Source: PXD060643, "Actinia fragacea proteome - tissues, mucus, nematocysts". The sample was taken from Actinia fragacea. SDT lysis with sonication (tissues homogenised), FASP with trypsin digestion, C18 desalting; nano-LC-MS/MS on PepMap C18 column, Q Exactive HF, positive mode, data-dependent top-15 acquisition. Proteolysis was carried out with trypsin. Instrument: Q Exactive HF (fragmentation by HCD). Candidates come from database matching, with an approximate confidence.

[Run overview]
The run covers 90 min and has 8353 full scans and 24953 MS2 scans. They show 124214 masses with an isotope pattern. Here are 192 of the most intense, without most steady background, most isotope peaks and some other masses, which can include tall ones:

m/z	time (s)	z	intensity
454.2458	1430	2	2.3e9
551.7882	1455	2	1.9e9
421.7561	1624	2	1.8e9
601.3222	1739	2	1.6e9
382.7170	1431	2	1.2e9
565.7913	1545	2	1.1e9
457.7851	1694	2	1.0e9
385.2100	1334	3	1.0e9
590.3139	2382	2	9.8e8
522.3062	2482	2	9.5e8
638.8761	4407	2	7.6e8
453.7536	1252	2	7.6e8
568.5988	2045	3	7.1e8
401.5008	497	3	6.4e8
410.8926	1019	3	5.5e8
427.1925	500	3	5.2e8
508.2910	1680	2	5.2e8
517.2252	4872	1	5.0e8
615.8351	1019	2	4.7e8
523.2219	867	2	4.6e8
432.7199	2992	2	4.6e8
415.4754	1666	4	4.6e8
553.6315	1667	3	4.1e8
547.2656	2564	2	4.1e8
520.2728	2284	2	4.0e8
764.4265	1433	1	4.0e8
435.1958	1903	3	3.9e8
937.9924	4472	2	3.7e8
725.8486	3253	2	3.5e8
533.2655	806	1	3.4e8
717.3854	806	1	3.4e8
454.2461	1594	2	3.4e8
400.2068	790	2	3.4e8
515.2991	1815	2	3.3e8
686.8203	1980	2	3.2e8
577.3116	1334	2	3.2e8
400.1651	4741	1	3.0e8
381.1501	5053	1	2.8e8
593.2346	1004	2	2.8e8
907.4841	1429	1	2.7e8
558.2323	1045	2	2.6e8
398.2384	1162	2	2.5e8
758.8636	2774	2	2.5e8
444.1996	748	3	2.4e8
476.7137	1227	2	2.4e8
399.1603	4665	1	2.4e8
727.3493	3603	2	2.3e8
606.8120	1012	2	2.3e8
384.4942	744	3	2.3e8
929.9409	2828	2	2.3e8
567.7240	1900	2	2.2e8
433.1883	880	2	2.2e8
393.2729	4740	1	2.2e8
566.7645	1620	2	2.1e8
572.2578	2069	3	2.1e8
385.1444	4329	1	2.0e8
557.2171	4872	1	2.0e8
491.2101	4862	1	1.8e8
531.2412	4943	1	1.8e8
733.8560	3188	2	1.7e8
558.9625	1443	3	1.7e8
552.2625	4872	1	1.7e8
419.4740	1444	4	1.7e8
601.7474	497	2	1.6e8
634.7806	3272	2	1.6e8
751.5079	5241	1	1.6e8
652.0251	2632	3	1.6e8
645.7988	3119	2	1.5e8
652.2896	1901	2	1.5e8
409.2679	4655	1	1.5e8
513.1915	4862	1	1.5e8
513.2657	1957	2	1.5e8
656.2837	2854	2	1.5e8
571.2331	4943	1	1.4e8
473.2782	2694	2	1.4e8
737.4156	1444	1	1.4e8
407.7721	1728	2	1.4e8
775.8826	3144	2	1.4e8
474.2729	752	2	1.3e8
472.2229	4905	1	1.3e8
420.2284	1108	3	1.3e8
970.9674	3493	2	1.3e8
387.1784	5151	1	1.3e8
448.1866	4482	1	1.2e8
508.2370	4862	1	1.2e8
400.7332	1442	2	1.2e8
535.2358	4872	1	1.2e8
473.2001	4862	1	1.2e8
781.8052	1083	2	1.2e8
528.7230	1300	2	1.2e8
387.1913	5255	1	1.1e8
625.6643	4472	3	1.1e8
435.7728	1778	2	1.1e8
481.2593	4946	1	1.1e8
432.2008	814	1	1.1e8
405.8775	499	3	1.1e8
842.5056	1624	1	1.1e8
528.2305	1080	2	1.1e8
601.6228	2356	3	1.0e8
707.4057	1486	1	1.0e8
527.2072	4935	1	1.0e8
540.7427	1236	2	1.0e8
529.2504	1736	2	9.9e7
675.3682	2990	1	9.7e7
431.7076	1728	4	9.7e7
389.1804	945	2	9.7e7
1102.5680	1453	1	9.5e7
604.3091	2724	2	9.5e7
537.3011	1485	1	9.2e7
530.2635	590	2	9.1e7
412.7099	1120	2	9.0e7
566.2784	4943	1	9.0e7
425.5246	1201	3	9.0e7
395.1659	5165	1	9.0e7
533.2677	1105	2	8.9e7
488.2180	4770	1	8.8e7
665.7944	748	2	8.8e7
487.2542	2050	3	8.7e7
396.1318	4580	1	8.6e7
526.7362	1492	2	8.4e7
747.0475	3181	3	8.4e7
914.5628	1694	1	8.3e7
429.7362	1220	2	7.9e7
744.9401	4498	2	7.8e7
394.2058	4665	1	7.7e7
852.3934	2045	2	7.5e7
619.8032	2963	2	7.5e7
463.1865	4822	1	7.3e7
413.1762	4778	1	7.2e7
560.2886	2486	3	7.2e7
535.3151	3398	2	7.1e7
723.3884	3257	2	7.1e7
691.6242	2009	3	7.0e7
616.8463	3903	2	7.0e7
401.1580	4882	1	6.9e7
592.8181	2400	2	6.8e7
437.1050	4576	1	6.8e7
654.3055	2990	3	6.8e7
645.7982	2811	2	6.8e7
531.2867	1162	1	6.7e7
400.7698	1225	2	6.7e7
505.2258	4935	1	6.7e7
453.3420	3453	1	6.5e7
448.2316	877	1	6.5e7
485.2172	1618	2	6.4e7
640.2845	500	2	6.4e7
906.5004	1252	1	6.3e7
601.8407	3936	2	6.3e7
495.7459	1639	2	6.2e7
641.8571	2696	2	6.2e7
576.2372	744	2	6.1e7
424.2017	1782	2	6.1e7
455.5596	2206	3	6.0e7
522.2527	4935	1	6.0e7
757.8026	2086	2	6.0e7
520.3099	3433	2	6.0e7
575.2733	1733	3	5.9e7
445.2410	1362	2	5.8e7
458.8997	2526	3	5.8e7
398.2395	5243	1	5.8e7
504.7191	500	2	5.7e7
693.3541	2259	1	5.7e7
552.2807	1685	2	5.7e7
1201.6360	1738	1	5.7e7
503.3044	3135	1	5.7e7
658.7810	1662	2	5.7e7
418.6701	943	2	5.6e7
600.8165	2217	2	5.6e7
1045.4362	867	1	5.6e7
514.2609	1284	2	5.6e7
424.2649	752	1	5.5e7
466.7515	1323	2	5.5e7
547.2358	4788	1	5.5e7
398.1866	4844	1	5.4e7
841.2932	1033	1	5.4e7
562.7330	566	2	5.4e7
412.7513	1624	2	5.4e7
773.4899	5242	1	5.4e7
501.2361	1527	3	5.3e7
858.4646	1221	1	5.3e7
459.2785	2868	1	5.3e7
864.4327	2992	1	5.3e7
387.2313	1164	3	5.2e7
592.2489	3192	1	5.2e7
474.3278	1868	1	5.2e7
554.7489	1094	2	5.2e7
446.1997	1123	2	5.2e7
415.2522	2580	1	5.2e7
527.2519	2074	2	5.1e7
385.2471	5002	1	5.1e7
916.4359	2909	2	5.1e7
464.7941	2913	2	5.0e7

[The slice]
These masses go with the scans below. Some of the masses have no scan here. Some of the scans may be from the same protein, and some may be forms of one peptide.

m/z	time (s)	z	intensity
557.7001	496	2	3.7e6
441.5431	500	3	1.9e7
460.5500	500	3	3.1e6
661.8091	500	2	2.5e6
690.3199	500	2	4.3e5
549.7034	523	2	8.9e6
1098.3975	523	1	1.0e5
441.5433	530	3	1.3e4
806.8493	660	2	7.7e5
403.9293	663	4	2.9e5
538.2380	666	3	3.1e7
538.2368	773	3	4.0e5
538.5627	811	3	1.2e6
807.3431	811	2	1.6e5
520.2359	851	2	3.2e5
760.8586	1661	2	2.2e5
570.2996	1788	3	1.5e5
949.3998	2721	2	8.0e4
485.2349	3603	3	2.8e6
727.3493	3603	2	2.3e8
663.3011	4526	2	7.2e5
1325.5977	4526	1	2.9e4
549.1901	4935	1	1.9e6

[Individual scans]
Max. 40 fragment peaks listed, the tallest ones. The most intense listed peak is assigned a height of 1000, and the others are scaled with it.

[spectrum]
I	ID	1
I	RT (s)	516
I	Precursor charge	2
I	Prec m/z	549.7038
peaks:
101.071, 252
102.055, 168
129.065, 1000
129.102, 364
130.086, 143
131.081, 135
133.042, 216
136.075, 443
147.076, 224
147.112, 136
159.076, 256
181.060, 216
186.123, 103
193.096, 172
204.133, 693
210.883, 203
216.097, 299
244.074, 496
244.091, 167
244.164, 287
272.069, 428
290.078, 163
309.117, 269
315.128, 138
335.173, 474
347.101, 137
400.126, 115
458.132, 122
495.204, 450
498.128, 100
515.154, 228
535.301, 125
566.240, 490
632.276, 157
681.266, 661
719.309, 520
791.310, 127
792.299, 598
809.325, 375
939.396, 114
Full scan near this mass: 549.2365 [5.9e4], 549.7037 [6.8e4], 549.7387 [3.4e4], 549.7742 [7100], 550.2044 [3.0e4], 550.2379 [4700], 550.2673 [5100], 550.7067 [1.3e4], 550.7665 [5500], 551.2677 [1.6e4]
Match: EC[+57.0215]QDAC[+57.0215]MGK (almost certain)
Protein: KappaPI-actitoxin-Avd3e-like (LOC116295041, A0A6P8HTQ4, Actinia tenebrosa)
Fragment matches:
  147.112 y1
  204.133 y2
  335.173 y3
  495.204 y4
  566.240 y5
  681.266 y6
  809.325 y7
  290.078 b2
  129.102 y1-H2O
  130.086 y1-NH3
  186.123 y2-H2O
  791.310 y7-H2O
  792.299 y7-NH3
  272.069 b2-H2O
  400.126 b3-H2O
  515.154 b4-H2O
  102.055 a1
  216.097 internal QD-CO
  244.091 internal QD
  315.128 internal QDA
  347.101 internal DAC[+57.0215]
  101.071 immonium Q
  133.042 immonium C(cam)

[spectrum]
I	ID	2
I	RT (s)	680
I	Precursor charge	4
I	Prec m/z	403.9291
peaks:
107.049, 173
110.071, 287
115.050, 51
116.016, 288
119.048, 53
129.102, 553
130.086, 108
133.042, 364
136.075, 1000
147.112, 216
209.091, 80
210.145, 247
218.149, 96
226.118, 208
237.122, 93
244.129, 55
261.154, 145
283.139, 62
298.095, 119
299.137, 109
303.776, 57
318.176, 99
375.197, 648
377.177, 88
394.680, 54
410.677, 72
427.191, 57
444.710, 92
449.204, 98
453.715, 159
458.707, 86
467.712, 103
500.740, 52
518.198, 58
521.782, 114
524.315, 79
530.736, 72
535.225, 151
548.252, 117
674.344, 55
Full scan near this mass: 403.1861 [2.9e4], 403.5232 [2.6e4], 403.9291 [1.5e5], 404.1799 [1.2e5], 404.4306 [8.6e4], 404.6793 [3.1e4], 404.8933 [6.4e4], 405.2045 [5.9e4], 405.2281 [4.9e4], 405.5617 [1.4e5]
Match: HC[+57.0215]KPFTYSGC[+57.0215]GGNK (almost certain)
Protein: KappaPI-actitoxin-Avd3e-like (LOC116295041, A0A6P8HTQ4, Actinia tenebrosa)
Fragment matches:
  147.112 y1
  261.154 y2
  318.176 y3
  375.197 y4
  535.225 y5
  298.095 b2
  467.712 b7 2+
  129.102 y1-H2O
  130.086 y1-NH3
  244.129 y2-NH3
  518.198 y5-NH3
  377.177 b6-H2O 2+
  458.707 b7-H2O 2+
  530.736 b9-H2O 2+
  115.050 internal GG
  110.071 immonium H
  133.042 immonium C(cam)
  136.075 immonium Y

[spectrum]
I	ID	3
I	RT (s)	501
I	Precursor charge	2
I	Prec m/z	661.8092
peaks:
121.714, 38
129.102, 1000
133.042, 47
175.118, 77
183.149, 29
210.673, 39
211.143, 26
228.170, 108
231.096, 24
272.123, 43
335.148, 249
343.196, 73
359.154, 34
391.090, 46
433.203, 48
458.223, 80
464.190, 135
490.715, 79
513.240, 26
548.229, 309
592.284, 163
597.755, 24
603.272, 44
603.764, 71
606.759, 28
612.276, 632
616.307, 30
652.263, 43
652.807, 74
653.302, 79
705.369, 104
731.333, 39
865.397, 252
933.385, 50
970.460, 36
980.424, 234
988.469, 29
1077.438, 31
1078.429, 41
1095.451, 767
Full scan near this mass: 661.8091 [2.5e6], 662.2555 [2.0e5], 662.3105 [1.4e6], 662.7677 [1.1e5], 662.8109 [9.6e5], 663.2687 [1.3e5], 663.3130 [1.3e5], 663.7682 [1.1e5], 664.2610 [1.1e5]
Match: VKDDC[+57.0215]LKEC[+57.0215]R (almost certain)
Protein: KappaPI-actitoxin-Avd3e-like (LOC116295041, A0A6P8HTQ4, Actinia tenebrosa)
Fragment matches:
  175.118 y1
  335.148 y2
  464.190 y3
  592.284 y4
  705.369 y5
  865.397 y6
  433.203 y6 2+
  980.424 y7
  490.715 y7 2+
  1095.451 y8
  548.229 y8 2+
  612.276 y9 2+
  228.170 b2
  343.196 b3
  458.223 b4
  731.333 b6
  988.469 b8
  1077.438 y8-H2O
  1078.429 y8-NH3
  603.272 y9-H2O 2+
  603.764 y9-NH3 2+
  211.143 b2-NH3
  970.460 b8-H2O
  652.807 precursor-H2O 2+
  653.302 precursor-NH3 2+
  359.154 internal KDD
  391.090 internal DDC[+57.0215]
  133.042 immonium C(cam)

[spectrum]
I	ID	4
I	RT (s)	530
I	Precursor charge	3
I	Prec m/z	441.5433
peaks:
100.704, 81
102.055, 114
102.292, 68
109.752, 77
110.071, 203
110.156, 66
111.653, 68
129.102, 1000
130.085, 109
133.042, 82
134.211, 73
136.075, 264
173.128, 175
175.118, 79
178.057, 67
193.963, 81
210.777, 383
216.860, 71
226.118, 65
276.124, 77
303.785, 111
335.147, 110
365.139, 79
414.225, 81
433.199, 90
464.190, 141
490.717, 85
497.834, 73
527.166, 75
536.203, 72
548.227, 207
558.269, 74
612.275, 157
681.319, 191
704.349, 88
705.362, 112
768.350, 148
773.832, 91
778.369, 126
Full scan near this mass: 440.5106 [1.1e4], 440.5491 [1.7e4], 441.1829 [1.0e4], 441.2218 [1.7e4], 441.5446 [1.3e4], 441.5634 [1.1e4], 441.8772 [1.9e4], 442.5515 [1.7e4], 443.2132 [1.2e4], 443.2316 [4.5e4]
The same neutral mass as scan 3, in a different charge state and at about the same time. Recurring here: that scan's y1, y2, y3, y5, y6 2+, y7 2+, y8 2+ and y9 2+.
Match: VKDDC[+57.0215]LKEC[+57.0215]R (almost certain)
Protein: KappaPI-actitoxin-Avd3e-like (LOC116295041, A0A6P8HTQ4, Actinia tenebrosa)
Fragment matches:
  175.118 y1
  335.147 y2
  464.190 y3
  705.362 y5
  433.199 y6 2+
  490.717 y7 2+
  548.227 y8 2+
  612.275 y9 2+
  102.055 immonium E
  133.042 immonium C(cam)

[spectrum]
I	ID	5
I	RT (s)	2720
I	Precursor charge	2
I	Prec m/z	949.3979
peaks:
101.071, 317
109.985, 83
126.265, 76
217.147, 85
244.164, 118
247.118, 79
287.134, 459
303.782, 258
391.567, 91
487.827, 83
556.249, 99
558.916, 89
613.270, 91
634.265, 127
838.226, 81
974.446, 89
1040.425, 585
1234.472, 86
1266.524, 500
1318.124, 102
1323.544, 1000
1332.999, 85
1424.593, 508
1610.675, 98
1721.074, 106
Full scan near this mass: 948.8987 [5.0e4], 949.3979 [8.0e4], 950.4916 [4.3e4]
Match: TGQWTGPEPTC[+57.0215]FEC[+57.0215]AR at M+1 (highly likely)
Protein: CUB and sushi domain-containing protein 3-like (LOC116308432, A0A6P8J4X4, Actinia tenebrosa)
Fragment matches:
  1040.425 y8
  1266.524 y10
  1323.544 y11
  1424.593 y12
  1610.675 y13
  287.134 b3
  556.249 b5-H2O
  613.270 b6-H2O
  101.071 immonium Q

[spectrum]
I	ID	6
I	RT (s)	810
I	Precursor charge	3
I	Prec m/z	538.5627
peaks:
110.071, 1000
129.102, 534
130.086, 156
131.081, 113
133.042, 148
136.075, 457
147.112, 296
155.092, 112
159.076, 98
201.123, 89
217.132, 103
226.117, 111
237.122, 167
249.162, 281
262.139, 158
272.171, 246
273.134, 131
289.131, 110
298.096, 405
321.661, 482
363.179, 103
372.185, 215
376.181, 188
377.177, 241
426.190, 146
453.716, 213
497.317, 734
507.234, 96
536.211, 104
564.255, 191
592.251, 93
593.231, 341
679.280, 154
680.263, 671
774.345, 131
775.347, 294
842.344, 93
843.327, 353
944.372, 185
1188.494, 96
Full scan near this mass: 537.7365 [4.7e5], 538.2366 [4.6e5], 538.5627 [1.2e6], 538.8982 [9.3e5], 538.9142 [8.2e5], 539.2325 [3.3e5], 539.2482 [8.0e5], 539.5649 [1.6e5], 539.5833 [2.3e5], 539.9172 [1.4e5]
Relative to scan 2, this peptide measures about 0.98 Da heavier. The peaks in common include that scan's b2 and y1. Shifted by that mass: that scan's y2 to 262.139, y4 to 376.181, y5 to 536.211.
Match: HC[+57.0215]KPFTYSGC[+57.0215]GGN[+0.9840]K (almost certain)
Protein: KappaPI-actitoxin-Avd3e-like (LOC116295041, A0A6P8HTQ4, Actinia tenebrosa)
Fragment matches:
  147.112 y1
  262.139 y2
  376.181 y4
  536.211 y5
  593.231 y6
  680.263 y7
  843.327 y8
  944.372 y9
  1188.494 y11
  298.096 b2
  426.190 b3
  129.102 y1-H2O
  130.086 y1-NH3
  377.177 b6-H2O 2+
  289.131 internal C[+57.0215]K
  110.071 immonium H
  133.042 immonium C(cam)
  136.075 immonium Y

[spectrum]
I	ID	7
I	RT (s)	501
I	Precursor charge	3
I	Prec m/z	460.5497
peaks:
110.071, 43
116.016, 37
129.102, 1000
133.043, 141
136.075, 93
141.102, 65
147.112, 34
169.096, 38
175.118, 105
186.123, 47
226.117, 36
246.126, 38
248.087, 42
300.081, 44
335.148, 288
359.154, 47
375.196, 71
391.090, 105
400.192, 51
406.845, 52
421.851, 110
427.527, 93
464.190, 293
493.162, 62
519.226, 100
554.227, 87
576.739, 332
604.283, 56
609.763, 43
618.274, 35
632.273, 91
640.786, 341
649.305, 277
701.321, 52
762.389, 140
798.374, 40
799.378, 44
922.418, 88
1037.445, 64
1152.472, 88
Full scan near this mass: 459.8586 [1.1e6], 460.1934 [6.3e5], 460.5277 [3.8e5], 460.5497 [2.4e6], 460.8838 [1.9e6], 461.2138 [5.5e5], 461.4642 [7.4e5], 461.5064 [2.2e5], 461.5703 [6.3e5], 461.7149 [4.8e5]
Compared with scan 4, the neutral mass is about 57.02 Da heavier. Recurring here: scan 4's y1, y2 and y3. Moved by the same mass, divided by the ion's charge: scan 4's y5 to 762.389, y7 2+ to 519.226, y8 2+ to 576.739, y9 2+ to 640.786.
Match: VKDDC[+57.0215]LK[+57.0215]EC[+57.0215]R (highly likely)
Protein: KappaPI-actitoxin-Avd3e-like (LOC116295041, A0A6P8HTQ4, Actinia tenebrosa)
Fragment matches:
  175.118 y1
  335.148 y2
  464.190 y3
  649.305 y4
  762.389 y5
  922.418 y6
  1037.445 y7
  519.226 y7 2+
  1152.472 y8
  576.739 y8 2+
  640.786 y9 2+
  427.527 y9 3+
  632.273 y4-NH3
  359.154 internal KDD
  391.090 internal DDC[+57.0215]
  133.043 immonium C(cam)

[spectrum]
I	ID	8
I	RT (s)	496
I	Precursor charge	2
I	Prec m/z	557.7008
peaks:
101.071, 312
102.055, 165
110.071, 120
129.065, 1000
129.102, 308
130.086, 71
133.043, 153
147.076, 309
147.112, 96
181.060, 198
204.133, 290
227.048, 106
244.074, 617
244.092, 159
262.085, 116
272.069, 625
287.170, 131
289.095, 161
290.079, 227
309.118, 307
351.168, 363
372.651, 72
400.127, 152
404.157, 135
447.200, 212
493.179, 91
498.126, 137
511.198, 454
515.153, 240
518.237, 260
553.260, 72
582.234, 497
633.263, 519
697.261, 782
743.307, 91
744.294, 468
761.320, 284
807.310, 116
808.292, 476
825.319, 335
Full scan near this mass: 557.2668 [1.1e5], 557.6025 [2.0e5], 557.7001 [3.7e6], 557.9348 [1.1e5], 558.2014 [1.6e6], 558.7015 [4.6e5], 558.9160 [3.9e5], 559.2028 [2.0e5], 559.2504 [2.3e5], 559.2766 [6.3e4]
Relative to scan 1, the neutral mass is about 15.99 Da heavier. Shared peaks include scan 1's b2, y1 and y2. Moved by the same mass: that scan's y3 to 351.168, y4 to 511.198, y5 to 582.234, y6 to 697.261, y7 to 825.319.
Match: EC[+57.0215]QDAC[+57.0215]M[+15.9949]GK (almost certain)
Protein: KappaPI-actitoxin-Avd3e-like (LOC116295041, A0A6P8HTQ4, Actinia tenebrosa)
Fragment matches:
  147.112 y1
  204.133 y2
  351.168 y3
  511.198 y4
  582.234 y5
  697.261 y6
  825.319 y7
  493.179 y8 2+
  290.079 b2
  129.102 y1-H2O
  130.086 y1-NH3
  287.170 y3-CH4SO
  447.200 y4-CH4SO
  518.237 y5-CH4SO
  633.263 y6-CH4SO
  761.320 y7-CH4SO
  807.310 y7-H2O
  808.292 y7-NH3
  404.157 y7-H2O 2+
  272.069 b2-H2O
  400.127 b3-H2O
  515.153 b4-H2O
  102.055 a1
  262.085 a2
  244.092 internal QD
  289.095 internal C[+57.0215]Q
  101.071 immonium Q
  133.043 immonium C(cam)

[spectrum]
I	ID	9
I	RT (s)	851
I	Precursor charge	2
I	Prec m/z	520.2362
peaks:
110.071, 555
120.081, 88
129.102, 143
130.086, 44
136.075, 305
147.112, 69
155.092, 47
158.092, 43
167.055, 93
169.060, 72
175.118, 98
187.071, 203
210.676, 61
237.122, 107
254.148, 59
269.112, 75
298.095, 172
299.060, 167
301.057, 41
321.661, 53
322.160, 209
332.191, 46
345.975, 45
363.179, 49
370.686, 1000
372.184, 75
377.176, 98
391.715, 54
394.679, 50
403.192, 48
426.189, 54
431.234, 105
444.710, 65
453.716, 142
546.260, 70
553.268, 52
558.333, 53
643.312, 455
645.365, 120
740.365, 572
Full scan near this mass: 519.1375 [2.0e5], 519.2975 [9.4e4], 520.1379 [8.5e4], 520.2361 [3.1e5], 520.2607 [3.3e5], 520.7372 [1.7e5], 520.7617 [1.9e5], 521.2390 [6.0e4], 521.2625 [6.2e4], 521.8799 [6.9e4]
Match: unidentified

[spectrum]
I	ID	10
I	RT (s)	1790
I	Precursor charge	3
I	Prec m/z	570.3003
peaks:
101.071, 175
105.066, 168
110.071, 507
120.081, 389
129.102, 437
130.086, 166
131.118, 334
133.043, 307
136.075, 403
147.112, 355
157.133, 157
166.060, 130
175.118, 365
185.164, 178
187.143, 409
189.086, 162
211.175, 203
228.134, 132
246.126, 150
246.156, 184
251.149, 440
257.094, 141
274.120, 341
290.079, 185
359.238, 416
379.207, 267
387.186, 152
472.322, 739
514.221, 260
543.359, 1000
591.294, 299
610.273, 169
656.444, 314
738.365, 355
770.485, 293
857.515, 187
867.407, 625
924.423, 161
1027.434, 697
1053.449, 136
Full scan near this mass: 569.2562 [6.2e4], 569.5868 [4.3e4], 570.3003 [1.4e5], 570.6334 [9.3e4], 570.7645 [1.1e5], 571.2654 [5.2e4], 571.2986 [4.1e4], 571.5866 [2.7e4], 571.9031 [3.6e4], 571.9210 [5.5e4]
Match: LHQAC[+57.0215]QNSNLAILAR (almost certain)
Protein: CUB and sushi domain-containing protein 3-like (LOC116308432, A0A6P8J4X4, Actinia tenebrosa)
Fragment matches:
  175.118 y1
  246.156 y2
  359.238 y3
  472.322 y4
  543.359 y5
  656.444 y6
  770.485 y7
  857.515 y8
  251.149 b2
  379.207 b3
  610.273 b5
  1053.449 b9
  228.134 internal NL
  101.071 immonium Q
  110.071 immonium H
  133.043 immonium C(cam)

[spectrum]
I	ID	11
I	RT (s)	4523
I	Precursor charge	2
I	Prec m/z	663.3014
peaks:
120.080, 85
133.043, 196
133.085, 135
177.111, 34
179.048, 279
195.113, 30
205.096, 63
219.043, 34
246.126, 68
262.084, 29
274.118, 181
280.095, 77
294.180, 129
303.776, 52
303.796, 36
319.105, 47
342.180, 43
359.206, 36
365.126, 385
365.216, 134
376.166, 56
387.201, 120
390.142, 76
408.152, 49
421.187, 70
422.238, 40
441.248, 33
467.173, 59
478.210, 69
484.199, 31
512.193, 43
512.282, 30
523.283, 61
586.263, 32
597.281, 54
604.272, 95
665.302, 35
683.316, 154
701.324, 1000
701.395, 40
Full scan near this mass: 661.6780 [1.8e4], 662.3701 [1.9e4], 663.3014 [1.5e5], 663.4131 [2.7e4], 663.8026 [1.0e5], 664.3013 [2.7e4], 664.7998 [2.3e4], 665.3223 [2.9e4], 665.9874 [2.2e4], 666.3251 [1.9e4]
Match: GFC[+57.0215]LFPPVAGTC[+57.0215] (almost certain)
Protein: KappaPI-actitoxin-Avd3e-like (LOC116295041, A0A6P8HTQ4, Actinia tenebrosa)
Fragment matches:
  179.048 y1
  280.095 y2
  408.152 y4
  604.272 y6
  701.324 y7
  205.096 b2
  365.126 b3
  478.210 b4
  262.084 y2-H2O
  319.105 y3-H2O
  390.142 y4-H2O
  586.263 y6-H2O
  683.316 y7-H2O
  195.113 internal PP
  246.126 internal C[+57.0215]L-CO
  274.118 internal C[+57.0215]L
  294.180 internal PPV
  342.180 internal FPP
  365.216 internal PPVA
  421.187 internal FC[+57.0215]L
  422.238 internal PPVAG
  441.248 internal FPPV
  523.283 internal PPVAGT
  120.080 immonium F
  133.043 immonium C(cam)

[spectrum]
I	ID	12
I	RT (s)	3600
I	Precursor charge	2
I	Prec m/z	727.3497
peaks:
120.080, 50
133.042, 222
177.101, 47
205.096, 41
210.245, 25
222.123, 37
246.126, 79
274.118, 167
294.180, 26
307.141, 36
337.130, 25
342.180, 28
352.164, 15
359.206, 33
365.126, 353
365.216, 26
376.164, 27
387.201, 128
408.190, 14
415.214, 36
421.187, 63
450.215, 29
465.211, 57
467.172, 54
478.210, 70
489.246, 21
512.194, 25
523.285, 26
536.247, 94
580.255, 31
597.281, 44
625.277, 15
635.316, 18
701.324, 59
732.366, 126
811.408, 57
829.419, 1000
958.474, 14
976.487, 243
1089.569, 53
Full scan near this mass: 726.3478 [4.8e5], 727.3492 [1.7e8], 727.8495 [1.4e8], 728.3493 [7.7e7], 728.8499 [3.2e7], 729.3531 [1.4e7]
Relative to scan 11, this peptide measures about 128.10 Da heavier. Shared peaks include that scan's b2, b3 and b4. Shifted by that mass: scan 11's y1 to 307.141 (y2 here), y2 to 408.190 (y3 here), y4 to 536.247 (y5 here), y6 to 732.366 (y7 here), y7 to 829.419 (y8 here).
Match: GFC[+57.0215]LFPPVAGTC[+57.0215]K (almost certain)
Protein: KappaPI-actitoxin-Avd3e-like (LOC116295041, A0A6P8HTQ4, Actinia tenebrosa)
Fragment matches:
  307.141 y2
  408.190 y3
  465.211 y4
  536.247 y5
  635.316 y6
  732.366 y7
  829.419 y8
  415.214 y8 2+
  976.487 y9
  1089.569 y10
  205.096 b2
  365.126 b3
  478.210 b4
  625.277 b5
  811.408 y8-H2O
  958.474 y9-H2O
  177.101 a2
  337.130 a3
  450.215 a4
  597.281 a5
  246.126 internal C[+57.0215]L-CO
  274.118 internal C[+57.0215]L
  294.180 internal PPV
  342.180 internal FPP
  365.216 internal PPVA
  421.187 internal FC[+57.0215]L
  523.285 internal PPVAGT
  120.080 immonium F
  133.042 immonium C(cam)

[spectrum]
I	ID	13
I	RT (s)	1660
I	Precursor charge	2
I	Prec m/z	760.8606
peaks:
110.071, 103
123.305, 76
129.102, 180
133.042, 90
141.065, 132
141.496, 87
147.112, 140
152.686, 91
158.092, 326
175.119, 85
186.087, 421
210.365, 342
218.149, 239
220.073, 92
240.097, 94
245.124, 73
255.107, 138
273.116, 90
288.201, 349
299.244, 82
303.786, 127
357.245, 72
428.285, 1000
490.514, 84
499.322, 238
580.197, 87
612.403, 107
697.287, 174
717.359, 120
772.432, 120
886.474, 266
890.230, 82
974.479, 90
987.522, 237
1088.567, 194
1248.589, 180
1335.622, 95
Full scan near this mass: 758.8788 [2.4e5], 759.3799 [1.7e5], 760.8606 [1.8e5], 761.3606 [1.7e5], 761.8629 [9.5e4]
Match: NASC[+57.0215]TTNC[+57.0215]LAPIAK (almost certain)
Protein: Glyceraldehyde-3-phosphate dehydrogenase (LOC116300146, A0A6P8I9T7, Actinia tenebrosa)
Fragment matches:
  147.112 y1
  218.149 y2
  428.285 y4
  499.322 y5
  612.403 y6
  772.432 y7
  886.474 y8
  987.522 y9
  1088.567 y10
  1248.589 y11
  1335.622 y12
  186.087 b2
  273.116 b3
  129.102 y1-H2O
  255.107 b3-H2O
  158.092 a2
  245.124 a3
  133.042 immonium C(cam)

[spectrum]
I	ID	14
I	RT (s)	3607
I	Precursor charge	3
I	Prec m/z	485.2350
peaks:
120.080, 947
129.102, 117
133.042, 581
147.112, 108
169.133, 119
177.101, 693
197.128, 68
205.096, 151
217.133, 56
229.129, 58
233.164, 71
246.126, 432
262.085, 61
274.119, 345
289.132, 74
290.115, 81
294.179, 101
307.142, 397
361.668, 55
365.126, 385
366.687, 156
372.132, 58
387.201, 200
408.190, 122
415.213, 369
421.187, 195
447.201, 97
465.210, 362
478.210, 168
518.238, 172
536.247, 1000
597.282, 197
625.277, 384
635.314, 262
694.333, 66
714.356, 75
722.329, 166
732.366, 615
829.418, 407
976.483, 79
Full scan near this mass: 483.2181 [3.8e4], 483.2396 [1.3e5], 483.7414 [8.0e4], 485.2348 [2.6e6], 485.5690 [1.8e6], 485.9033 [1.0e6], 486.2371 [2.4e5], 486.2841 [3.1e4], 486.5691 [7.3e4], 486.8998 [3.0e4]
The same neutral mass as scan 12, in a different charge state and at about the same time. Shared peaks include that scan's y3, y4, y5, y6, y7, y8, y8 2+ and y9.
Match: GFC[+57.0215]LFPPVAGTC[+57.0215]K (almost certain)
Protein: KappaPI-actitoxin-Avd3e-like (LOC116295041, A0A6P8HTQ4, Actinia tenebrosa)
Fragment matches:
  147.112 y1
  307.142 y2
  408.190 y3
  465.210 y4
  536.247 y5
  635.314 y6
  732.366 y7
  366.687 y7 2+
  829.418 y8
  415.213 y8 2+
  976.483 y9
  205.096 b2
  365.126 b3
  478.210 b4
  625.277 b5
  722.329 b6
  129.102 y1-H2O
  289.132 y2-H2O
  290.115 y2-NH3
  447.201 y4-H2O
  518.238 y5-H2O
  714.356 y7-H2O
  177.101 a2
  597.282 a5
  694.333 a6
  169.133 internal PV-CO
  197.128 internal PV
  246.126 internal C[+57.0215]L-CO
  262.085 internal TC[+57.0215]
  274.119 internal C[+57.0215]L
  294.179 internal PPV
  421.187 internal FC[+57.0215]L
  120.080 immonium F
  133.042 immonium C(cam)

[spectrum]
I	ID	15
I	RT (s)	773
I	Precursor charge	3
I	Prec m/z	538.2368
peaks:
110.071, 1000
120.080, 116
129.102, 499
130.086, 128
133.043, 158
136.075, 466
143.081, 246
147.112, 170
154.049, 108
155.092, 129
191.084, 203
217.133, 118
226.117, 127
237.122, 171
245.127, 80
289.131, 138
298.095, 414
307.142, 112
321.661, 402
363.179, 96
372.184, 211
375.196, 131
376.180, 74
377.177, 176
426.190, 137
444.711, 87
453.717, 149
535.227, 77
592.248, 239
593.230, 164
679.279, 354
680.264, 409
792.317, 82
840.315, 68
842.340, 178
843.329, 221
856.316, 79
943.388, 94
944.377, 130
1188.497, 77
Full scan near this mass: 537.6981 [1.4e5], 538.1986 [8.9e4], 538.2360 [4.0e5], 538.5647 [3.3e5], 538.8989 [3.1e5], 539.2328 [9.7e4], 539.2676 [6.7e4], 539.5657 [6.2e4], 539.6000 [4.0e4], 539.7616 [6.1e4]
The same neutral mass as scan 2, at another charge, but 2 min later. Shared peaks include that scan's b2, y1, y4 and y5.
Match: HC[+57.0215]KPFTYSGC[+57.0215]GGNK (almost certain)
Protein: KappaPI-actitoxin-Avd3e-like (LOC116295041, A0A6P8HTQ4, Actinia tenebrosa)
Fragment matches:
  147.112 y1
  375.196 y4
  535.227 y5
  592.248 y6
  679.279 y7
  842.340 y8
  943.388 y9
  298.095 b2
  426.190 b3
  129.102 y1-H2O
  130.086 y1-NH3
  377.177 b6-H2O 2+
  217.133 internal PF-CO
  245.127 internal PF
  289.131 internal C[+57.0215]K
  110.071 immonium H
  120.080 immonium F
  133.043 immonium C(cam)
  136.075 immonium Y

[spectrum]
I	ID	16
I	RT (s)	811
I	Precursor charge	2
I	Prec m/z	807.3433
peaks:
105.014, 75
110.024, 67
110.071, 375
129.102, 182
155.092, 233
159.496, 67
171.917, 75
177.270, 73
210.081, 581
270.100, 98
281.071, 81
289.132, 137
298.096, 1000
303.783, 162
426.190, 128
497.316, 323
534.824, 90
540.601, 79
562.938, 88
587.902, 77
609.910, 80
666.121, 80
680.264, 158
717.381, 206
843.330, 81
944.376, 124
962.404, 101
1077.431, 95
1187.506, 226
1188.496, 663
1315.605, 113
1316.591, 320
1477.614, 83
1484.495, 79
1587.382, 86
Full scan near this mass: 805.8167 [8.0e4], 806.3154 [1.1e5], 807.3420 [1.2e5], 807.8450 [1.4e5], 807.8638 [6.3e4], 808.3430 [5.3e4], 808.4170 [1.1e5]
The same neutral mass as scan 6, in a different charge state and at about the same time. The peaks in common include that scan's b2, b3, y7, y8, y9 and y11.
Match: HC[+57.0215]KPFTYSGC[+57.0215]GGN[+0.9840]K (more likely than not)
Protein: KappaPI-actitoxin-Avd3e-like (LOC116295041, A0A6P8HTQ4, Actinia tenebrosa), if the peptide is right
Fragment matches:
  680.264 y7
  843.330 y8
  944.376 y9
  1188.496 y11
  1316.591 y12
  298.096 b2
  426.190 b3
  129.102 y1-H2O
  270.100 a2
  289.132 internal C[+57.0215]K
  110.071 immonium H

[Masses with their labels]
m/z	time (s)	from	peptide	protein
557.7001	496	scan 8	EC[+57.0215]QDAC[+57.0215]M[+15.9949]GK	KappaPI-actitoxin-Avd3e-like (A0A6P8HTQ4)
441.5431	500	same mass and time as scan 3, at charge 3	VKDDC[+57.0215]LKEC[+57.0215]R	KappaPI-actitoxin-Avd3e-like (A0A6P8HTQ4)
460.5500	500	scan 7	VKDDC[+57.0215]LK[+57.0215]EC[+57.0215]R	KappaPI-actitoxin-Avd3e-like (A0A6P8HTQ4)
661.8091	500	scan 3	VKDDC[+57.0215]LKEC[+57.0215]R	KappaPI-actitoxin-Avd3e-like (A0A6P8HTQ4)
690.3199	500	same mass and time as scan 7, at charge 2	VKDDC[+57.0215]LK[+57.0215]EC[+57.0215]R	KappaPI-actitoxin-Avd3e-like (A0A6P8HTQ4)
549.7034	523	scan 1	EC[+57.0215]QDAC[+57.0215]MGK	KappaPI-actitoxin-Avd3e-like (A0A6P8HTQ4)
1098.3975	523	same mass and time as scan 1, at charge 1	EC[+57.0215]QDAC[+57.0215]MGK	KappaPI-actitoxin-Avd3e-like (A0A6P8HTQ4)
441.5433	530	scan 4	VKDDC[+57.0215]LKEC[+57.0215]R	KappaPI-actitoxin-Avd3e-like (A0A6P8HTQ4)
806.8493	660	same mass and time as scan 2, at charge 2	HC[+57.0215]KPFTYSGC[+57.0215]GGNK	KappaPI-actitoxin-Avd3e-like (A0A6P8HTQ4)
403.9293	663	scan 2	HC[+57.0215]KPFTYSGC[+57.0215]GGNK	KappaPI-actitoxin-Avd3e-like (A0A6P8HTQ4)
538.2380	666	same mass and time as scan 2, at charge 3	HC[+57.0215]KPFTYSGC[+57.0215]GGNK	KappaPI-actitoxin-Avd3e-like (A0A6P8HTQ4)
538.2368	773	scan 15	HC[+57.0215]KPFTYSGC[+57.0215]GGNK	KappaPI-actitoxin-Avd3e-like (A0A6P8HTQ4)
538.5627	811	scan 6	HC[+57.0215]KPFTYSGC[+57.0215]GGN[+0.9840]K	KappaPI-actitoxin-Avd3e-like (A0A6P8HTQ4)
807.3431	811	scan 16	HC[+57.0215]KPFTYSGC[+57.0215]GGN[+0.9840]K (uncertain)	KappaPI-actitoxin-Avd3e-like (A0A6P8HTQ4), if the peptide is right
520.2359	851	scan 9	unassigned	-
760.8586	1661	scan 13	NASC[+57.0215]TTNC[+57.0215]LAPIAK	Glyceraldehyde-3-phosphate dehydrogenase (A0A6P8I9T7)
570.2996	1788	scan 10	LHQAC[+57.0215]QNSNLAILAR	CUB and sushi domain-containing protein 3-like (A0A6P8J4X4)
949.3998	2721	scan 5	TGQWTGPEPTC[+57.0215]FEC[+57.0215]AR at M+1	CUB and sushi domain-containing protein 3-like (A0A6P8J4X4)
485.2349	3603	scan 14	GFC[+57.0215]LFPPVAGTC[+57.0215]K	KappaPI-actitoxin-Avd3e-like (A0A6P8HTQ4)
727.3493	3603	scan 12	GFC[+57.0215]LFPPVAGTC[+57.0215]K	KappaPI-actitoxin-Avd3e-like (A0A6P8HTQ4)
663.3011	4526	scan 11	GFC[+57.0215]LFPPVAGTC[+57.0215]	KappaPI-actitoxin-Avd3e-like (A0A6P8HTQ4)
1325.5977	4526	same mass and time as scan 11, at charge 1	GFC[+57.0215]LFPPVAGTC[+57.0215]	KappaPI-actitoxin-Avd3e-like (A0A6P8HTQ4)
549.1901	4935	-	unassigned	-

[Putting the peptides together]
- Scans 1, 2, 3, 4, 6, 7, 8, 11, 12, 14 and 15: 5 peptides of KappaPI-actitoxin-Avd3e-like (LOC116295041, A0A6P8HTQ4, Actinia tenebrosa). These scans cover residues 70-91, 105-118 and 123-132 of its 136 residues. Scan 16 may belong here too.
- Scans 5 and 10: 2 peptides of CUB and sushi domain-containing protein 3-like (LOC116308432, A0A6P8J4X4, Actinia tenebrosa). These scans cover residues 266-281 and 721-735 of its 846 residues.